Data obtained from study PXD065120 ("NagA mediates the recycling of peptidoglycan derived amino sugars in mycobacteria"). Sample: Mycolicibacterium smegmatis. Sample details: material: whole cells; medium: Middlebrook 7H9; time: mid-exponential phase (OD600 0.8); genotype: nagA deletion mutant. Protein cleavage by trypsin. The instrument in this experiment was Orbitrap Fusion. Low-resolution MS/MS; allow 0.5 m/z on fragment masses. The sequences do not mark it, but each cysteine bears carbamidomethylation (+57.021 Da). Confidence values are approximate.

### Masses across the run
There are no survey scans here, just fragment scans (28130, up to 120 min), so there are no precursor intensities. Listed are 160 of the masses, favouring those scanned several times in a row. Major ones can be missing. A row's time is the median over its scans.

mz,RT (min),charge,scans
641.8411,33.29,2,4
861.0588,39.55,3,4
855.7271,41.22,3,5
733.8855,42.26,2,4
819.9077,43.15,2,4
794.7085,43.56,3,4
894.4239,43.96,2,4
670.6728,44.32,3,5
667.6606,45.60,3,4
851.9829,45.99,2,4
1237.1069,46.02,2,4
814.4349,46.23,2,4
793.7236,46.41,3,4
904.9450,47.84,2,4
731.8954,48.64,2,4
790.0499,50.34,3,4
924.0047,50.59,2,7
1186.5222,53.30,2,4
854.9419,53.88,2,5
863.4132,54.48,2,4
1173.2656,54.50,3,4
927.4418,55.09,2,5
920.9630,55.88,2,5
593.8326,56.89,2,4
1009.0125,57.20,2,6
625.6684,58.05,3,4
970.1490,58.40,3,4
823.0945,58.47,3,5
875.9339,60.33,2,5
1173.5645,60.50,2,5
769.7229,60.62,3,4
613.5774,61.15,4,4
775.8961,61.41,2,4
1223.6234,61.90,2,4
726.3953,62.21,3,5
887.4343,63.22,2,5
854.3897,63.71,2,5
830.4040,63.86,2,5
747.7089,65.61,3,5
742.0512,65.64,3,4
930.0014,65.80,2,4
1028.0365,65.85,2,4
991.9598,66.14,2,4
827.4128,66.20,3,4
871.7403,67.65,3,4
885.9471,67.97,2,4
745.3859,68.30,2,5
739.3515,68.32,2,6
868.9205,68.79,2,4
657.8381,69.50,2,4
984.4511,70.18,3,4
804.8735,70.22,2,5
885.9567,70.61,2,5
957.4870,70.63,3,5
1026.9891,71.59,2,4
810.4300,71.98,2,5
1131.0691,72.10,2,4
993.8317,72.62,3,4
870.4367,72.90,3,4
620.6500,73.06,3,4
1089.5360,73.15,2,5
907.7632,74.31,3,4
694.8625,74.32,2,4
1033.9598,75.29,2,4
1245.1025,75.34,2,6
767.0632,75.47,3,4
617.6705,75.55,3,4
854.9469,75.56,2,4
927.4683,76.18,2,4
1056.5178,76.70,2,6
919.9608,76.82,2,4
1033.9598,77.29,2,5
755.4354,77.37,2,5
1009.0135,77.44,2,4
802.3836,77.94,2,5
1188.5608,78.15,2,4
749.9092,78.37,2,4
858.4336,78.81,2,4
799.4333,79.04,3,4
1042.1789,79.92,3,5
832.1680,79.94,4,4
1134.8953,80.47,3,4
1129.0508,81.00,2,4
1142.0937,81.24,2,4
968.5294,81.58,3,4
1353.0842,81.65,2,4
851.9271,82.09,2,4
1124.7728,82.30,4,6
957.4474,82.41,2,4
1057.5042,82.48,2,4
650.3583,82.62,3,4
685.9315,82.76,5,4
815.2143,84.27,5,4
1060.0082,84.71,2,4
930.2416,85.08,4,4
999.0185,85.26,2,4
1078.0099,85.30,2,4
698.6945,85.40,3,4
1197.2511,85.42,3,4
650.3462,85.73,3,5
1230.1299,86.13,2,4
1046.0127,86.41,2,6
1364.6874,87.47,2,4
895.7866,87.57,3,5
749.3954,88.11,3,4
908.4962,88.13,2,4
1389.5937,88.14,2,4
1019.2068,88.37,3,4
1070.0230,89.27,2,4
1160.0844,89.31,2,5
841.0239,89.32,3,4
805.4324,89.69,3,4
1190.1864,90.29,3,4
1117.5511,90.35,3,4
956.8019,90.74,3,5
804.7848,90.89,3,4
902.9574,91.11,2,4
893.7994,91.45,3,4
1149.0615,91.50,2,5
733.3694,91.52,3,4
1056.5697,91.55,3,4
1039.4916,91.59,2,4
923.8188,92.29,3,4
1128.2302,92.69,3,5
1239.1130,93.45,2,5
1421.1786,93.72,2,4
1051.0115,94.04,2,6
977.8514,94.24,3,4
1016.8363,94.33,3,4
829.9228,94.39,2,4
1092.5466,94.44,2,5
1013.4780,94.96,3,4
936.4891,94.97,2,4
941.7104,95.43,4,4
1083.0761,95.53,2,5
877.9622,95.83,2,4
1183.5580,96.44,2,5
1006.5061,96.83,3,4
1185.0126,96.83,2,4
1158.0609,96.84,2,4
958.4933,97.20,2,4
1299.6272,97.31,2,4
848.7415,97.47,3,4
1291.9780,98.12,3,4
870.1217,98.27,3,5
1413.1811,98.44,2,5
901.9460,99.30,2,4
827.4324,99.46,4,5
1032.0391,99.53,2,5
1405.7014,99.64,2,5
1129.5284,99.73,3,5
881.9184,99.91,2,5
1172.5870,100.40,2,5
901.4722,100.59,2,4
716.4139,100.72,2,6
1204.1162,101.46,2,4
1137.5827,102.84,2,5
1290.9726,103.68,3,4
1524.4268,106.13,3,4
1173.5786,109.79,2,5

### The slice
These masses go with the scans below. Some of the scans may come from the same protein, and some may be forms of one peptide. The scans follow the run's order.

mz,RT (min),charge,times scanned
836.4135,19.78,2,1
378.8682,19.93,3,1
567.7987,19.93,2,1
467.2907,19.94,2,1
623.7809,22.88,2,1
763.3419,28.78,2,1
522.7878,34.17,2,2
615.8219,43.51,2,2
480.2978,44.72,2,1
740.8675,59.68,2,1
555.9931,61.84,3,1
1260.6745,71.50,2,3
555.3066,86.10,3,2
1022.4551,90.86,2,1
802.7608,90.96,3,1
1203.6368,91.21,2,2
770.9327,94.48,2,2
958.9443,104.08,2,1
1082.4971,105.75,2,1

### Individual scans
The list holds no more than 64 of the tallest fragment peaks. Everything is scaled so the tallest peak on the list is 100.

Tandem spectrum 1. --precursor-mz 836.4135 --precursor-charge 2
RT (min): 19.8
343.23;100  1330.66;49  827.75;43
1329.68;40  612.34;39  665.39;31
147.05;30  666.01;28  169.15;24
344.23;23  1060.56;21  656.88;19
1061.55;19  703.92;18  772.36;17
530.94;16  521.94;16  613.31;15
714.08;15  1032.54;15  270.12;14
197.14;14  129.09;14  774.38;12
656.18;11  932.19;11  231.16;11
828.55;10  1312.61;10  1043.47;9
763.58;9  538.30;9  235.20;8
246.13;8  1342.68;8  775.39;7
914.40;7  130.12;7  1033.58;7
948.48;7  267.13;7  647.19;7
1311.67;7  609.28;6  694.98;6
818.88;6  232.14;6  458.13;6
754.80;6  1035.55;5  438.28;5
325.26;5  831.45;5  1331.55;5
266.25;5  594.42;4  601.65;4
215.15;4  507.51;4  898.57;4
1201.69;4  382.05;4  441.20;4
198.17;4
Explained peaks: 147.05 -> y1 +K | 246.13 -> y2 +V | 343.23 -> y3 +P | 458.13 -> y4 +D | 612.34 -> y6 +PG | 898.57 -> y9 +GTQ | 1035.55 -> y10 +H | 772.36 -> y14++ | 267.13 -> b2 +EH | 382.05 -> b3 +D | 538.30 -> b4 +R | 774.38 -> b6 +VH | 831.45 -> b7 +G | 1060.56 -> b9 +TQ | 530.94 -> b9++ | 1329.68 -> b12 +PGD | 665.39 -> b12++ | 714.08 -> b13++ +P | 129.09 -> y1-H2O | 325.26 -> y3-H2O | 441.20 -> y4-NH3 | 594.42 -> y6-H2O | 914.40 -> b8-H2O | 1043.47 -> b9-NH3 | 1311.67 -> b12-H2O | 1312.61 -> b12-NH3 | 609.28 -> a5 | 1032.54 -> a9 | 827.75 -> parent-H2O++ | 613.31 -> y6 13C | 775.39 -> b6 13C
Likeliest peptide: EHDRVHGTQPGDPVK (prob. 0.99)

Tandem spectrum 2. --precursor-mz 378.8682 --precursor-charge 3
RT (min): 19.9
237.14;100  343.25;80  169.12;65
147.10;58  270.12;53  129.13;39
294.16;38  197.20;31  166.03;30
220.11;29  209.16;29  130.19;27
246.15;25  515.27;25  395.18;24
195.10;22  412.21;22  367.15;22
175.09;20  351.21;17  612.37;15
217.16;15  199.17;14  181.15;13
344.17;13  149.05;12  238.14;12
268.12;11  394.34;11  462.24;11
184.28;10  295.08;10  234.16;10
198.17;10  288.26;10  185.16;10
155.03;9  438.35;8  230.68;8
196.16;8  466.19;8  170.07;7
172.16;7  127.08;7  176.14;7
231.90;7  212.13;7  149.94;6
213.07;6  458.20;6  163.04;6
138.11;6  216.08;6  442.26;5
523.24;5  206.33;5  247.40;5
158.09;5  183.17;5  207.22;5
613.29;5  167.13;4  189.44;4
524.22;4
Relative to scan 1, the neutral mass is about 537.23 Da lighter. Shared peaks include that scan's y1, y2, y3, y4 and y6. Moved by the same mass: that scan's b6 to 237.14 (b2 here), b7 to 294.16 (b3 here), b9 to 523.24 (b5 here).
Explained peaks: 147.10 -> y1 +K | 246.15 -> y2 +V | 343.25 -> y3 +P | 172.16 -> y3++ | 458.20 -> y4 +D | 515.27 -> y5 +G | 612.37 -> y6 +P | 237.14 -> b2 +VH | 294.16 -> b3 +G | 395.18 -> b4 +T | 523.24 -> b5 +Q | 129.13 -> y1-H2O | 209.16 -> a2 | 613.29 -> y6 13C
Likeliest peptide: VHGTQPGDPVK (prob. 0.99)

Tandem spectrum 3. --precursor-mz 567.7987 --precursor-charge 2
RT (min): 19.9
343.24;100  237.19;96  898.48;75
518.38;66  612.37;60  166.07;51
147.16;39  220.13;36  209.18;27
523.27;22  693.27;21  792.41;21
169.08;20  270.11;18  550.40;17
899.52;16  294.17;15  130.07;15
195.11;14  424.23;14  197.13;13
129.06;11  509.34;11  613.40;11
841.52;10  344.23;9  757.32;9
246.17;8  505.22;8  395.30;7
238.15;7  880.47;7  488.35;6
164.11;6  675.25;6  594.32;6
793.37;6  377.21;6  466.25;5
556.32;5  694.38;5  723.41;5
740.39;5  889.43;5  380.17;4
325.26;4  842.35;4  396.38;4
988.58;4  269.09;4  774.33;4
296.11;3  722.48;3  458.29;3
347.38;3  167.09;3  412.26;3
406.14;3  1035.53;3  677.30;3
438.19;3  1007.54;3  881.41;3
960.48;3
Same neutral mass as scan 2, in a different charge state and at about the same time. Shared peaks include scan 2's b3, b4, b5, y1, y2, y3, y4 and y6.
Explained peaks: 147.16 -> y1 +K | 246.17 -> y2 +V | 343.24 -> y3 +P | 458.29 -> y4 +D | 612.37 -> y6 +PG | 740.39 -> y7 +Q | 841.52 -> y8 +T | 898.48 -> y9 +G | 1035.53 -> y10 +H | 518.38 -> y10++ | 237.19 -> b2 +VH | 294.17 -> b3 +G | 395.30 -> b4 +T | 523.27 -> b5 +Q | 677.30 -> b7 +PG | 792.41 -> b8 +D | 889.43 -> b9 +P | 988.58 -> b10 +V | 129.06 -> y1-H2O | 130.07 -> y1-NH3 | 325.26 -> y3-H2O | 594.32 -> y6-H2O | 722.48 -> y7-H2O | 723.41 -> y7-NH3 | 880.47 -> y9-H2O | 509.34 -> y10-H2O++ | 377.21 -> b4-H2O | 505.22 -> b5-H2O | 774.33 -> b8-H2O | 209.18 -> a2 | 960.48 -> a10 | 613.40 -> y6 13C | 793.37 -> b8 13C | 842.35 -> y8 13C | 899.52 -> y9 13C
Likeliest peptide: VHGTQPGDPVK (prob. 0.99)

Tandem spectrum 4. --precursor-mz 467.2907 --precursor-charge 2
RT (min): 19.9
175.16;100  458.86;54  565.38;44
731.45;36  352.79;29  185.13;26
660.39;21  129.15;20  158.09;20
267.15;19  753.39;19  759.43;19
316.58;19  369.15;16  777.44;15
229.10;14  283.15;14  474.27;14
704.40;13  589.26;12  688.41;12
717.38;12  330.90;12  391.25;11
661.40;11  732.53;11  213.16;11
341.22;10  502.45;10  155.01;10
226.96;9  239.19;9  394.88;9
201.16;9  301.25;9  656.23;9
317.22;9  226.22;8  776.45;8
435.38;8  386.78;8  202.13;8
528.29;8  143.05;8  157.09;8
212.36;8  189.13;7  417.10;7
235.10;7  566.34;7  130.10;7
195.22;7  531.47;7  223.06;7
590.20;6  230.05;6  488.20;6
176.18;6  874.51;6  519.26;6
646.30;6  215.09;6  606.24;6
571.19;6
Explained peaks: 175.16 -> y1 +R | 565.38 -> y5 | 283.15 -> y5++ | 213.16 -> b2 +LV | 369.15 -> b3 +R | 660.39 -> b6 +PGH | 759.43 -> b7 +V | 157.09 -> y1-H2O | 158.09 -> y1-NH3 | 704.40 -> y6-NH3 | 195.22 -> b2-H2O | 185.13 -> a2 | 341.22 -> a3 | 731.45 -> a7 | 566.34 -> y5 13C | 661.40 -> b6 13C
Likeliest peptide: LVRPGHVR (prob. 0.95)

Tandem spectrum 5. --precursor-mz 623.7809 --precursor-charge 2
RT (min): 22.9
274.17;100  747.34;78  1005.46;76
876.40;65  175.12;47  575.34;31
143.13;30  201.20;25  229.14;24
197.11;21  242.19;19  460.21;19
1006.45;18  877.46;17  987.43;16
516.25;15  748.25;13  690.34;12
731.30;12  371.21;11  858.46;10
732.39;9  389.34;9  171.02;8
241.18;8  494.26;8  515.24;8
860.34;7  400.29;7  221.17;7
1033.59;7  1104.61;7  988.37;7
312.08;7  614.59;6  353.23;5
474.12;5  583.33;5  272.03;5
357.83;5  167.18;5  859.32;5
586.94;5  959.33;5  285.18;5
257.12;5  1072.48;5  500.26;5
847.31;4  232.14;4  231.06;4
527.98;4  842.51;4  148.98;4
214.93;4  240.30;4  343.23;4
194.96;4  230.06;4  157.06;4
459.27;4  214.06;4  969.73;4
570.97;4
Explained peaks: 175.12 -> y1 +R | 274.17 -> y2 +V | 389.34 -> y3 +D | 460.21 -> y4 +A | 575.34 -> y5 +D | 690.34 -> y6 +D | 747.34 -> y7 +G | 876.40 -> y8 +E | 1005.46 -> y9 +E | 1104.61 -> y10 +V | 143.13 -> b2 +AA | 242.19 -> b3 +V | 371.21 -> b4 +E | 500.26 -> b5 +E | 858.46 -> b9 | 1072.48 -> b11 +DV | 157.06 -> y1-H2O | 257.12 -> y2-NH3 | 987.43 -> y9-H2O | 353.23 -> b4-H2O | 343.23 -> a4 | 748.25 -> y7 13C | 877.46 -> y8 13C | 1006.45 -> y9 13C
Likeliest peptide: AAVEEGDDADVR (prob. 0.99)

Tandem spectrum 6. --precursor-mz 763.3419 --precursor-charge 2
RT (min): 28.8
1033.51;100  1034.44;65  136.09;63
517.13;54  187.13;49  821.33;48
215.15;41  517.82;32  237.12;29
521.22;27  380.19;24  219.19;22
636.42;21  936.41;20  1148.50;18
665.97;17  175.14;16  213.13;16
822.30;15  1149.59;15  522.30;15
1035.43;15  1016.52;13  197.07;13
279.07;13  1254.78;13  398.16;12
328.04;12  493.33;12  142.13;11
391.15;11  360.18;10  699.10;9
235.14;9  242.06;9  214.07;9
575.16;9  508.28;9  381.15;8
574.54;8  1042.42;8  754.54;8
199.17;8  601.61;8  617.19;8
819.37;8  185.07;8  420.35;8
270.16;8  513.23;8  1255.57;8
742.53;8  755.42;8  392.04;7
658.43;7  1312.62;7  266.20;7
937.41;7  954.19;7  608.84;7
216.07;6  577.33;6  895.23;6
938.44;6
Explained peaks: 175.14 -> y1 +R | 420.35 -> y4 +ASS | 521.22 -> y5 +T | 636.42 -> y6 +D | 821.33 -> y8 +GQ | 936.41 -> y9 +D | 1033.51 -> y10 +P | 517.13 -> y10++ | 1148.50 -> y11 +D | 215.15 -> b2 +IT | 493.33 -> b4 +YD | 1016.52 -> y10-NH3 | 508.28 -> y10-H2O++ | 197.07 -> b2-H2O | 360.18 -> b3-H2O | 187.13 -> a2 | 754.54 -> parent-H2O++ | 136.09 -> imm Y | 822.30 -> y8 13C | 937.41 -> y9 13C | 1034.44 -> y10 13C | 1149.59 -> y11 13C
Likeliest peptide: ITYDPDGQDTASSR (prob. 0.99)

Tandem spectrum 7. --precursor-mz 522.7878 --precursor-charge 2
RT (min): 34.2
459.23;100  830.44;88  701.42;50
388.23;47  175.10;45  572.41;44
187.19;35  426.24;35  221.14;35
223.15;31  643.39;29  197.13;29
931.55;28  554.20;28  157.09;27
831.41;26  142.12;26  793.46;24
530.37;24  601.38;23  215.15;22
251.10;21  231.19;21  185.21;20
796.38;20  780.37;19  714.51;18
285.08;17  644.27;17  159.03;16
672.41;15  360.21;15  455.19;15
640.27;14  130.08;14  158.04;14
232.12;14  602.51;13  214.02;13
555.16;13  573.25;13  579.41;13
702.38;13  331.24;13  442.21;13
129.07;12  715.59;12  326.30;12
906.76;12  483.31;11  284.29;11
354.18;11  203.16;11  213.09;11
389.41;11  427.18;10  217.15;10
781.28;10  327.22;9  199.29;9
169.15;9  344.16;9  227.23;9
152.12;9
Explained peaks: 175.10 -> y1 +R | 331.24 -> y3 +GV | 388.23 -> y4 +G | 459.23 -> y5 +A | 572.41 -> y6 +L | 701.42 -> y7 +E | 830.44 -> y8 +E | 931.55 -> y9 +T | 215.15 -> b2 +LT | 344.16 -> b3 +E | 714.51 -> b7 | 157.09 -> y1-H2O | 442.21 -> y5-NH3 | 197.13 -> b2-H2O | 455.19 -> b4-H2O | 187.19 -> a2 | 389.41 -> y4 13C | 573.25 -> y6 13C | 702.38 -> y7 13C | 831.41 -> y8 13C
Likeliest peptide: LTEELAGGVR (prob. 0.99)

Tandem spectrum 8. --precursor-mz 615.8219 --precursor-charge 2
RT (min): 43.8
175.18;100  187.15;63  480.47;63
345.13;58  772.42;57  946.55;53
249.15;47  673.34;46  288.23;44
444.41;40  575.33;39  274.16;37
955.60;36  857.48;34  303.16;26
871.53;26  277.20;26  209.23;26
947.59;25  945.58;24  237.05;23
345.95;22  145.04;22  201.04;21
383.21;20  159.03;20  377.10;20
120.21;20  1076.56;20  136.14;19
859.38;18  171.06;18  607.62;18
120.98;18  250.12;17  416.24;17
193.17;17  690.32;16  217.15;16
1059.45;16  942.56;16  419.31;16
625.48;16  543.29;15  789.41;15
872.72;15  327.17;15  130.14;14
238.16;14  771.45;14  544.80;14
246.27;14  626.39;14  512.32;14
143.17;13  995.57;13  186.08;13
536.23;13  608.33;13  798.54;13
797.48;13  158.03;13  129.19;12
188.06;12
Explained peaks: 175.18 -> y1 +R | 274.16 -> y2 +V | 771.45 -> y7 | 945.58 -> y9 +SS | 187.15 -> b2 +DA | 159.03 -> a2 | 345.13 -> a4
Likeliest peptide: DAVSSSAPELVR (prob. 0.50)

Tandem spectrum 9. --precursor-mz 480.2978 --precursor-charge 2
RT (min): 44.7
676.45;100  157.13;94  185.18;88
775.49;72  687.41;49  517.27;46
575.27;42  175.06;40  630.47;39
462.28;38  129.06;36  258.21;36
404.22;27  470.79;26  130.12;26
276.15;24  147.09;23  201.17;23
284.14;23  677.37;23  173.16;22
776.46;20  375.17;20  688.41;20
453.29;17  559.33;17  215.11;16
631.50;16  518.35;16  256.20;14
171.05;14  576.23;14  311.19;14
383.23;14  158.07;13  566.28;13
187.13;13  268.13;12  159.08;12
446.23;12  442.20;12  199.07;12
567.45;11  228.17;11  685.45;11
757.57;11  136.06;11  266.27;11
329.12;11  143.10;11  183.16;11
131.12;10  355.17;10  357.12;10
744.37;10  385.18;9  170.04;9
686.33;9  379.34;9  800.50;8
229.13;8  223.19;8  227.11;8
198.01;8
Explained peaks: 175.06 -> y1 +R | 375.17 -> y3 +TV | 462.28 -> y4 +S | 575.27 -> y5 +L | 676.45 -> y6 +T | 775.49 -> y7 +V | 185.18 -> b2 +AL | 284.14 -> b3 +V | 385.18 -> b4 +T | 266.27 -> b3-H2O | 157.13 -> a2 | 256.20 -> a3 or y2-H2O | 576.23 -> y5 13C | 677.37 -> y6 13C | 776.46 -> y7 13C
Likeliest peptide: ALVTLSTVR (prob. 0.99)

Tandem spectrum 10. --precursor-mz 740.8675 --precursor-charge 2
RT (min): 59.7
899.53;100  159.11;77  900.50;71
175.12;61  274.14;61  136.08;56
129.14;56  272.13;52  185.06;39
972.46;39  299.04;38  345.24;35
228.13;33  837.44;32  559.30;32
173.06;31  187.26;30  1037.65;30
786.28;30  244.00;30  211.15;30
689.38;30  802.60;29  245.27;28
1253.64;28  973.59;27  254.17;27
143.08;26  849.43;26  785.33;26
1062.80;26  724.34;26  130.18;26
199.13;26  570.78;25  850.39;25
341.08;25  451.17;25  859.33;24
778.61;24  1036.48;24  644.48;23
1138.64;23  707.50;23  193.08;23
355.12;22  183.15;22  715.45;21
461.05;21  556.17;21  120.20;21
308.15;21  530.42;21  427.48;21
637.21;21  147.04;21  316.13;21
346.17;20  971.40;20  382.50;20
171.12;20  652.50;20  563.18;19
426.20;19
Explained peaks: 175.12 -> y1 +R | 274.14 -> y2 +V | 637.21 -> y5 +FTD | 724.34 -> y6 +S | 837.44 -> y7 +L | 1037.65 -> y9 +AE | 1138.64 -> y10 +T | 1253.64 -> y11 +D | 228.13 -> b2 +VQ | 211.15 -> b2-NH3 | 426.20 -> b4-H2O | 120.20 -> imm F
Likeliest peptide: VQDTAELSFTDVR (prob. 0.99)

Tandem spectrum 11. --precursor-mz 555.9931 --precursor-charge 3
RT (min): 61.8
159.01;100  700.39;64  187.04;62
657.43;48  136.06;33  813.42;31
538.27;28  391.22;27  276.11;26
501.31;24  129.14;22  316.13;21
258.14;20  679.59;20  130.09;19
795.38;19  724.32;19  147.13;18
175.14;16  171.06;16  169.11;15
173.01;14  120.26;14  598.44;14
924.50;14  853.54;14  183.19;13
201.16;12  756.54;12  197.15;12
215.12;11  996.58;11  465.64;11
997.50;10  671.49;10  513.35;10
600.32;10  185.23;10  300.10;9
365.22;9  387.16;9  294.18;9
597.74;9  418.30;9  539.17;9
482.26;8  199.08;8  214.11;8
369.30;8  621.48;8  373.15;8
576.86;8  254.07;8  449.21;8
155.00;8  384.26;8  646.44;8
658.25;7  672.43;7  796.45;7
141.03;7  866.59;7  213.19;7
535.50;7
Explained peaks: 175.14 -> y1 +R | 501.31 -> y5 | 600.32 -> y6 +V | 657.43 -> y7 +G | 756.54 -> y8 +V | 853.54 -> y9 +P | 136.06 -> b2++ +IR | 700.39 -> b6 | 813.42 -> b7 +I | 795.38 -> b7-H2O | 658.25 -> y7 13C
Likeliest peptide: IREVSDIPVGVGLGVR (prob. 0.99)

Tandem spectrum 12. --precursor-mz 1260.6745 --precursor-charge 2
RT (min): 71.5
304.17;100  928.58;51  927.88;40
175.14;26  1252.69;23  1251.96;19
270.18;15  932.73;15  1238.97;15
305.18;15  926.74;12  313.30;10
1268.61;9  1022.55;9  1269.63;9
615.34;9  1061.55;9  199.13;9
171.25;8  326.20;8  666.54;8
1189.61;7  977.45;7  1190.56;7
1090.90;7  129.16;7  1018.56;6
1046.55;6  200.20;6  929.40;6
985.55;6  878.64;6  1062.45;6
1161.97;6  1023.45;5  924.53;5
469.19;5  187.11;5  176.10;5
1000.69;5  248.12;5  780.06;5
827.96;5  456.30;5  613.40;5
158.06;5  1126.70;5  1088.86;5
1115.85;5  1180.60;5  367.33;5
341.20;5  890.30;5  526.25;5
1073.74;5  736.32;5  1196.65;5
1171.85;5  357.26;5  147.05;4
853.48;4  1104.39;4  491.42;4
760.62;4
Explained peaks: 175.14 -> y1 +R | 304.17 -> y2 +E | 827.96 -> y15++ | 878.64 -> y16++ +T | 927.88 -> y17++ +V | 985.55 -> y18++ +D | 199.13 -> b2 +VV | 270.18 -> b3 +A | 341.20 -> b4 +A | 666.54 -> b7 +PLD | 1022.55 -> b10 +VTR | 158.06 -> y1-NH3 | 171.25 -> a2 | 313.30 -> a4 | 1251.96 -> parent-H2O++ | 1023.45 -> b10 13C
Likeliest peptide: VVAAPLDVTRPEQVTAAAQLADER (prob. 0.90)

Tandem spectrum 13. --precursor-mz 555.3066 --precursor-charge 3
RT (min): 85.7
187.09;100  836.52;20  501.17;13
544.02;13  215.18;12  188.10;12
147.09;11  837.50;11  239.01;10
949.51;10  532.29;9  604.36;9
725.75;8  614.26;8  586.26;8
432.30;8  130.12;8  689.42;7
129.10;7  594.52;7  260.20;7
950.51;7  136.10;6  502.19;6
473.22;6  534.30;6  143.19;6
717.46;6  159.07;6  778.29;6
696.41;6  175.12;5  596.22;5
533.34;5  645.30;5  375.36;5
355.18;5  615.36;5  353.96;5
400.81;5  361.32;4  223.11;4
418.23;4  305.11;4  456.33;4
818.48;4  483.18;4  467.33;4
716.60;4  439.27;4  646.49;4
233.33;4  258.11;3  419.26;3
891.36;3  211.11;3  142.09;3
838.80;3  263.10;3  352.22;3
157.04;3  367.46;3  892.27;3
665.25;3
Explained peaks: 147.09 -> y1 +K | 260.20 -> y2 +I | 361.32 -> y3 +T | 432.30 -> y4 +A | 689.42 -> y7 +GTV | 836.52 -> y8 +F | 949.51 -> y9 +I | 544.02 -> y10++ +H | 594.52 -> y11++ +T | 725.75 -> y13++ +FD | 215.18 -> b2 +TL | 129.10 -> y1-H2O | 130.12 -> y1-NH3 | 818.48 -> y8-H2O | 187.09 -> a2 | 837.50 -> y8 13C | 950.51 -> y9 13C
Likeliest peptide: TLFDTHIFGTVATIK (prob. 0.99)

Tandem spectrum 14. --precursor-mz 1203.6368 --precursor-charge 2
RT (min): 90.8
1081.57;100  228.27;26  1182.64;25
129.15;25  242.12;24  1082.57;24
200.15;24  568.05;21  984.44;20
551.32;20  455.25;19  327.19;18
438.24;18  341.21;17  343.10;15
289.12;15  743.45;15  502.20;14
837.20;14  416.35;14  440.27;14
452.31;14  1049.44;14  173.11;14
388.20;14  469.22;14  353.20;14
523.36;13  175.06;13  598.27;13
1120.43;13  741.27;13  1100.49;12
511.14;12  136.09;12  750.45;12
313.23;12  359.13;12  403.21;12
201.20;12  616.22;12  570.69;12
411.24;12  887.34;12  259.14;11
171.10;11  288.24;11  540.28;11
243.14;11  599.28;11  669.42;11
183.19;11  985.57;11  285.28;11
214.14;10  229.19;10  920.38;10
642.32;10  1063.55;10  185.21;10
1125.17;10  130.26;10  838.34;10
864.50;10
Explained peaks: 289.12 -> y3 +AAK | 523.36 -> y5 +YA | 743.45 -> y7 +GY | 887.34 -> y9 +GS | 984.44 -> y10 +P | 1081.57 -> y11 +P | 1182.64 -> y12 +T | 129.15 -> b2 +GA | 242.12 -> b3 +I | 341.21 -> b4 +V | 455.25 -> b5 +N | 200.15 -> y2-H2O | 343.10 -> y4-NH3 | 1063.55 -> y11-H2O | 438.24 -> b5-NH3 | 551.32 -> b6-NH3 | 214.14 -> a3 | 313.23 -> a4 | 540.28 -> a6 | 136.09 -> imm Y | 985.57 -> y10 13C | 1082.57 -> y11 13C
Likeliest peptide: GAIVNISSIGAQITPPGSGYYAAAK (prob. 0.99)

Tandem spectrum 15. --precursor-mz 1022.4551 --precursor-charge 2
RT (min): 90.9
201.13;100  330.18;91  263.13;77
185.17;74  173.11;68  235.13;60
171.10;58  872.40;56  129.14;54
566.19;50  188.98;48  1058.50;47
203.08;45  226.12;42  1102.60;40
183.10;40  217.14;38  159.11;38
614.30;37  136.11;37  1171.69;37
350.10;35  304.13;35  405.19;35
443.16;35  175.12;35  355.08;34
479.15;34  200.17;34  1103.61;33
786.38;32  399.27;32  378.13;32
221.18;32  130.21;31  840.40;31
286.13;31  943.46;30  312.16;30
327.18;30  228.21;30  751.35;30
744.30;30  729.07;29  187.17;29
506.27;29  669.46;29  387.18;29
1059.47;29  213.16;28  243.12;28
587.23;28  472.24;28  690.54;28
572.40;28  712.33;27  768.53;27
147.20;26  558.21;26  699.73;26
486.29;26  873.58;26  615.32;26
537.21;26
Explained peaks: 221.18 -> y2 +DS | 201.13 -> b2 +AE | 330.18 -> b3 +E | 443.16 -> b4 +I | 558.21 -> b5 +D | 872.40 -> b7 +KW | 943.46 -> b8 +A | 1058.50 -> b9 +D | 1171.69 -> b10 +L | 183.10 -> b2-H2O | 312.16 -> b3-H2O | 669.46 -> b6-NH3 | 173.11 -> a2 | 159.11 -> imm W | 873.58 -> b7 13C | 1059.47 -> b9 13C
Likeliest peptide: AEEIDKWADLTTSTDFDS (prob. 0.99)

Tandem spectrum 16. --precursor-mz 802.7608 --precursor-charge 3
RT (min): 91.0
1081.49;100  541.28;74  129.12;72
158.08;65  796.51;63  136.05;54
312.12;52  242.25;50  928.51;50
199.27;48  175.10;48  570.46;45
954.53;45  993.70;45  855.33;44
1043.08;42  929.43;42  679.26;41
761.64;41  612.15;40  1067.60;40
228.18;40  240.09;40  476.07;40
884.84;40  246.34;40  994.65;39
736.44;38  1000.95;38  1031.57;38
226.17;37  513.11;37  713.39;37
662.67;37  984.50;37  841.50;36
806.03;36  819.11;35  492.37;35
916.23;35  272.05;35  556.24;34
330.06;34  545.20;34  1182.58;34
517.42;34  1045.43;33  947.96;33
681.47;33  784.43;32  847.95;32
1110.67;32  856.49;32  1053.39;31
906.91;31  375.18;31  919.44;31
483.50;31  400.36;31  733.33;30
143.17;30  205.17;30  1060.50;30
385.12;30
The same neutral mass as scan 14, at another charge and at about the same time. Shared peaks include that scan's b2, b3, y10, y11 and y12.
Explained peaks: 984.50 -> y10 | 1081.49 -> y11 +P | 1182.58 -> y12 +T | 129.12 -> b2 +GA | 242.25 -> b3 +I | 556.24 -> b12++ | 136.05 -> imm Y
Likeliest peptide: GAIVNISSIGAQITPPGSGYYAAAK (prob. 0.90)

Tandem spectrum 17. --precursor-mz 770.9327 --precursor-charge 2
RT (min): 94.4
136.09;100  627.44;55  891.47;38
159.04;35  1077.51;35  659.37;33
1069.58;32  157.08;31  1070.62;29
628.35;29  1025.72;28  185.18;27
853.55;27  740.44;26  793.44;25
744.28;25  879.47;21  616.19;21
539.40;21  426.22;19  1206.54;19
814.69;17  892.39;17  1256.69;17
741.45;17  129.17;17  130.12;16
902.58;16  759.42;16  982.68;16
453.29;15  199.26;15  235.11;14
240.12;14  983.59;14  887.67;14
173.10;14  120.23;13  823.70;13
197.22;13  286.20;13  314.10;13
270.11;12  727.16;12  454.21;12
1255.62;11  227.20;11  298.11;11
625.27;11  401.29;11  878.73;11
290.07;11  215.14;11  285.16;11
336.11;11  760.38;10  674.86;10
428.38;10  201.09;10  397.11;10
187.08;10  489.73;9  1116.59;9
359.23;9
Explained peaks: 401.29 -> y3 +ILR | 627.44 -> y5 +PE | 740.44 -> y6 +L | 853.55 -> y7 +L | 982.68 -> y8 +E | 1069.58 -> y9 +S | 1255.62 -> y11 +GE | 185.18 -> b2 +AL | 286.20 -> b3 +T | 270.11 -> y2-H2O | 157.08 -> a2 or y1-H2O | 628.35 -> y5 13C
Likeliest peptide: ALTGESELLPEILR (prob. 0.99)

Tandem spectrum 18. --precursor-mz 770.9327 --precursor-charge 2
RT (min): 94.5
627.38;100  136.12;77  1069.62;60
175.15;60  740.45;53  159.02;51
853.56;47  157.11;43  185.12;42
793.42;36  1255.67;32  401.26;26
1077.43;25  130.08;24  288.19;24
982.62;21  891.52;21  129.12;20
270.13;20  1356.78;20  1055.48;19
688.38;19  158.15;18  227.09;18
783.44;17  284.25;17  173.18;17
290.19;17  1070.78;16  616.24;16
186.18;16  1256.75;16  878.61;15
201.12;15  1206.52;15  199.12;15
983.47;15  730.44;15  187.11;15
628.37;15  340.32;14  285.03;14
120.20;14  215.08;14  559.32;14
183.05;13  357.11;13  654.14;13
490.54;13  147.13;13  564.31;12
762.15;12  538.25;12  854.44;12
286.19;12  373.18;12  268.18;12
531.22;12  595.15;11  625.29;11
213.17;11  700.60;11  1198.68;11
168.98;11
Same precursor as scan 17 and at about the same time. Shared peaks include scan 17's b3, y3, y5, y6, y7, y8, y9 and y11.
Explained peaks: 175.15 -> y1 +R | 288.19 -> y2 +L | 401.26 -> y3 +I | 627.38 -> y5 +PE | 740.45 -> y6 +L | 853.56 -> y7 +L | 982.62 -> y8 +E | 1069.62 -> y9 +S | 1198.68 -> y10 +E | 1255.67 -> y11 +G | 1356.78 -> y12 +T | 185.12 -> b2 +AL | 286.19 -> b3 +T | 559.32 -> b6 +GES | 688.38 -> b7 +E | 270.13 -> y2-H2O | 268.18 -> b3-H2O | 783.44 -> b8-H2O | 531.22 -> a6 | 157.11 -> a2 or y1-H2O | 762.15 -> parent-H2O++ | 854.44 -> y7 13C | 983.47 -> y8 13C | 1070.78 -> y9 13C | 1256.75 -> y11 13C
Likeliest peptide: ALTGESELLPEILR (prob. 0.99)

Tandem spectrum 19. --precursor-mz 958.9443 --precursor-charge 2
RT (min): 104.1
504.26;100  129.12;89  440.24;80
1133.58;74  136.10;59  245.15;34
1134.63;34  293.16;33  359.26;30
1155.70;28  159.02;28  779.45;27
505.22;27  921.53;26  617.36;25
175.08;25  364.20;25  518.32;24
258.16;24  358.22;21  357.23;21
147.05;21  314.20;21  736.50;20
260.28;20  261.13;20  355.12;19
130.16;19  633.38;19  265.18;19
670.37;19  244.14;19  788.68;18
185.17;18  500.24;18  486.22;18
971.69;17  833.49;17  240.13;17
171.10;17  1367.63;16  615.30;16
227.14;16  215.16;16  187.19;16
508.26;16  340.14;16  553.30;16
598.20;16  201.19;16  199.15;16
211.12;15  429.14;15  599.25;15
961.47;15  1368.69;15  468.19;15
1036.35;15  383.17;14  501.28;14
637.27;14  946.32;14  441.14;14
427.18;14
Explained peaks: 175.08 -> y1 +R | 359.26 -> y3 +AL | 921.53 -> y9 | 1133.58 -> y11 +PD | 1367.63 -> y13 +SF | 293.16 -> b2 +YE | 364.20 -> b3 +A | 637.27 -> b5 +WS | 265.18 -> a2 | 159.02 -> imm W | 1134.63 -> y11 13C | 1368.69 -> y13 13C
Likeliest peptide: YEAWSFPDFATGADALR (prob. 0.99)

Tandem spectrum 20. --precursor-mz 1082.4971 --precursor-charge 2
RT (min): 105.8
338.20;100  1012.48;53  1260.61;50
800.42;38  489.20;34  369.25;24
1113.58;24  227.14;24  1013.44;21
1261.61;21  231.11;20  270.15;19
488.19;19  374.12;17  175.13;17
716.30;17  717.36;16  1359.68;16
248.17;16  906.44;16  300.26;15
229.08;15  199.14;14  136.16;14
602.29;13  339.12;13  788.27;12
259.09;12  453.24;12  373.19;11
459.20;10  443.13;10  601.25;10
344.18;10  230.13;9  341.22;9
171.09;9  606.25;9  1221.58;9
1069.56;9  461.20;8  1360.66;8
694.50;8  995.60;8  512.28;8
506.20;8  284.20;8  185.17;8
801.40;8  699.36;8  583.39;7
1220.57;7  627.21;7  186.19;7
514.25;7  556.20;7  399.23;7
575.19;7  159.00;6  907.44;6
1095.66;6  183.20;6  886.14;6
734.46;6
Explained peaks: 175.13 -> y1 +R | 338.20 -> y2 +Y | 453.24 -> y3 +D | 800.42 -> y6 +AYI | 1012.48 -> y8 +PD | 1113.58 -> y9 +T | 1260.61 -> y10 +F | 1359.68 -> y11 +V | 506.20 -> b4 | 734.46 -> b6 +LD | 1095.66 -> y9-H2O | 259.09 -> b2-NH3 | 373.19 -> b3-H2O | 374.12 -> b3-NH3 | 488.19 -> b4-H2O | 489.20 -> b4-NH3 | 601.25 -> b5-H2O | 602.29 -> b5-NH3 | 716.30 -> b6-H2O | 788.27 -> b7-NH3 | 248.17 -> a2 | 1221.58 -> a11 | 136.16 -> imm Y | 801.40 -> y6 13C | 1013.44 -> y8 13C | 1261.61 -> y10 13C | 1360.66 -> y11 13C
Likeliest peptide: QFDDLDAVFTPDAYIDYR (prob. 0.99)

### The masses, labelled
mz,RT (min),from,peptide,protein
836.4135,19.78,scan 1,EHDRVHGTQPGDPVK,Short chain dehydrogenase (A0QU00)
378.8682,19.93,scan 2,VHGTQPGDPVK,Short chain dehydrogenase (A0QU00)
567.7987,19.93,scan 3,VHGTQPGDPVK,Short chain dehydrogenase (A0QU00)
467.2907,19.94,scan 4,LVRPGHVR,Mosc domain protein (A0QXZ9)
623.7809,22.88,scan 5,AAVEEGDDADVR,Short chain dehydrogenase (A0QU00)
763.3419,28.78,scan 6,ITYDPDGQDTASSR,SnoaL-like domain-containing protein (I7G6J1)
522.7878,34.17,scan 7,LTEELAGGVR,trpA
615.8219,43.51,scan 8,DAVSSSAPELVR (only a guess),"trpA, if the peptide is right"
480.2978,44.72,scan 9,ALVTLSTVR,Acyl-[acyl-carrier-protein] dehydrogenase MbtN (A0R1Q0)
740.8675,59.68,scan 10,VQDTAELSFTDVR,Acyl-[acyl-carrier-protein] dehydrogenase MbtN (A0R1Q0)
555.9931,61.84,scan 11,IREVSDIPVGVGLGVR,trpA
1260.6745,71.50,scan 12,VVAAPLDVTRPEQVTAAAQLADER,Short chain dehydrogenase (A0QU00)
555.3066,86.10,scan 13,TLFDTHIFGTVATIK,Short chain dehydrogenase (A0QU00)
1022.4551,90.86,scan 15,AEEIDKWADLTTSTDFDS,Short chain dehydrogenase (A0QU00)
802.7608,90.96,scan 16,GAIVNISSIGAQITPPGSGYYAAAK,Short chain dehydrogenase (A0QU00)
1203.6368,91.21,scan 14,GAIVNISSIGAQITPPGSGYYAAAK,Short chain dehydrogenase (A0QU00)
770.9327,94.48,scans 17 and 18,ALTGESELLPEILR,Mosc domain protein (A0QXZ9)
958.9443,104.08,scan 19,YEAWSFPDFATGADALR,Flavoprotein (I7FH17)
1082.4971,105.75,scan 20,QFDDLDAVFTPDAYIDYR,SnoaL-like domain-containing protein (I7G6J1)

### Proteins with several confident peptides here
- Scans 1, 2, 3, 5, 12, 13, 14, 15 and 16: 7 peptides of Short chain dehydrogenase (MSMEG_2026, A0QU00). These scans cover residues 49-72, 89-115, 127-151, 209-223 and 259-276 of its 276 residues.
- Scans 4, 17 and 18: 2 peptides of Mosc domain protein (MSMEG_3483, A0QXZ9). These scans cover residues 158-165 and 188-201 of its 221 residues.
- Scans 6 and 20: 2 peptides of SnoaL-like domain-containing protein (MSMEI_2373, I7G6J1). These scans cover residues 33-50 and 87-100 of its 149 residues.
- Scans 7 and 11: 2 peptides of Tryptophan synthase alpha chain (trpA, I7FLJ2). These scans cover residues 198-213 and 248-257 of its 262 residues. Scan 8 may belong here too.
- Scans 9 and 10: 2 peptides of Acyl-[acyl-carrier-protein] dehydrogenase MbtN (MSMEG_4832, A0R1Q0). These scans cover residues 81-89 and 209-221 of its 382 residues.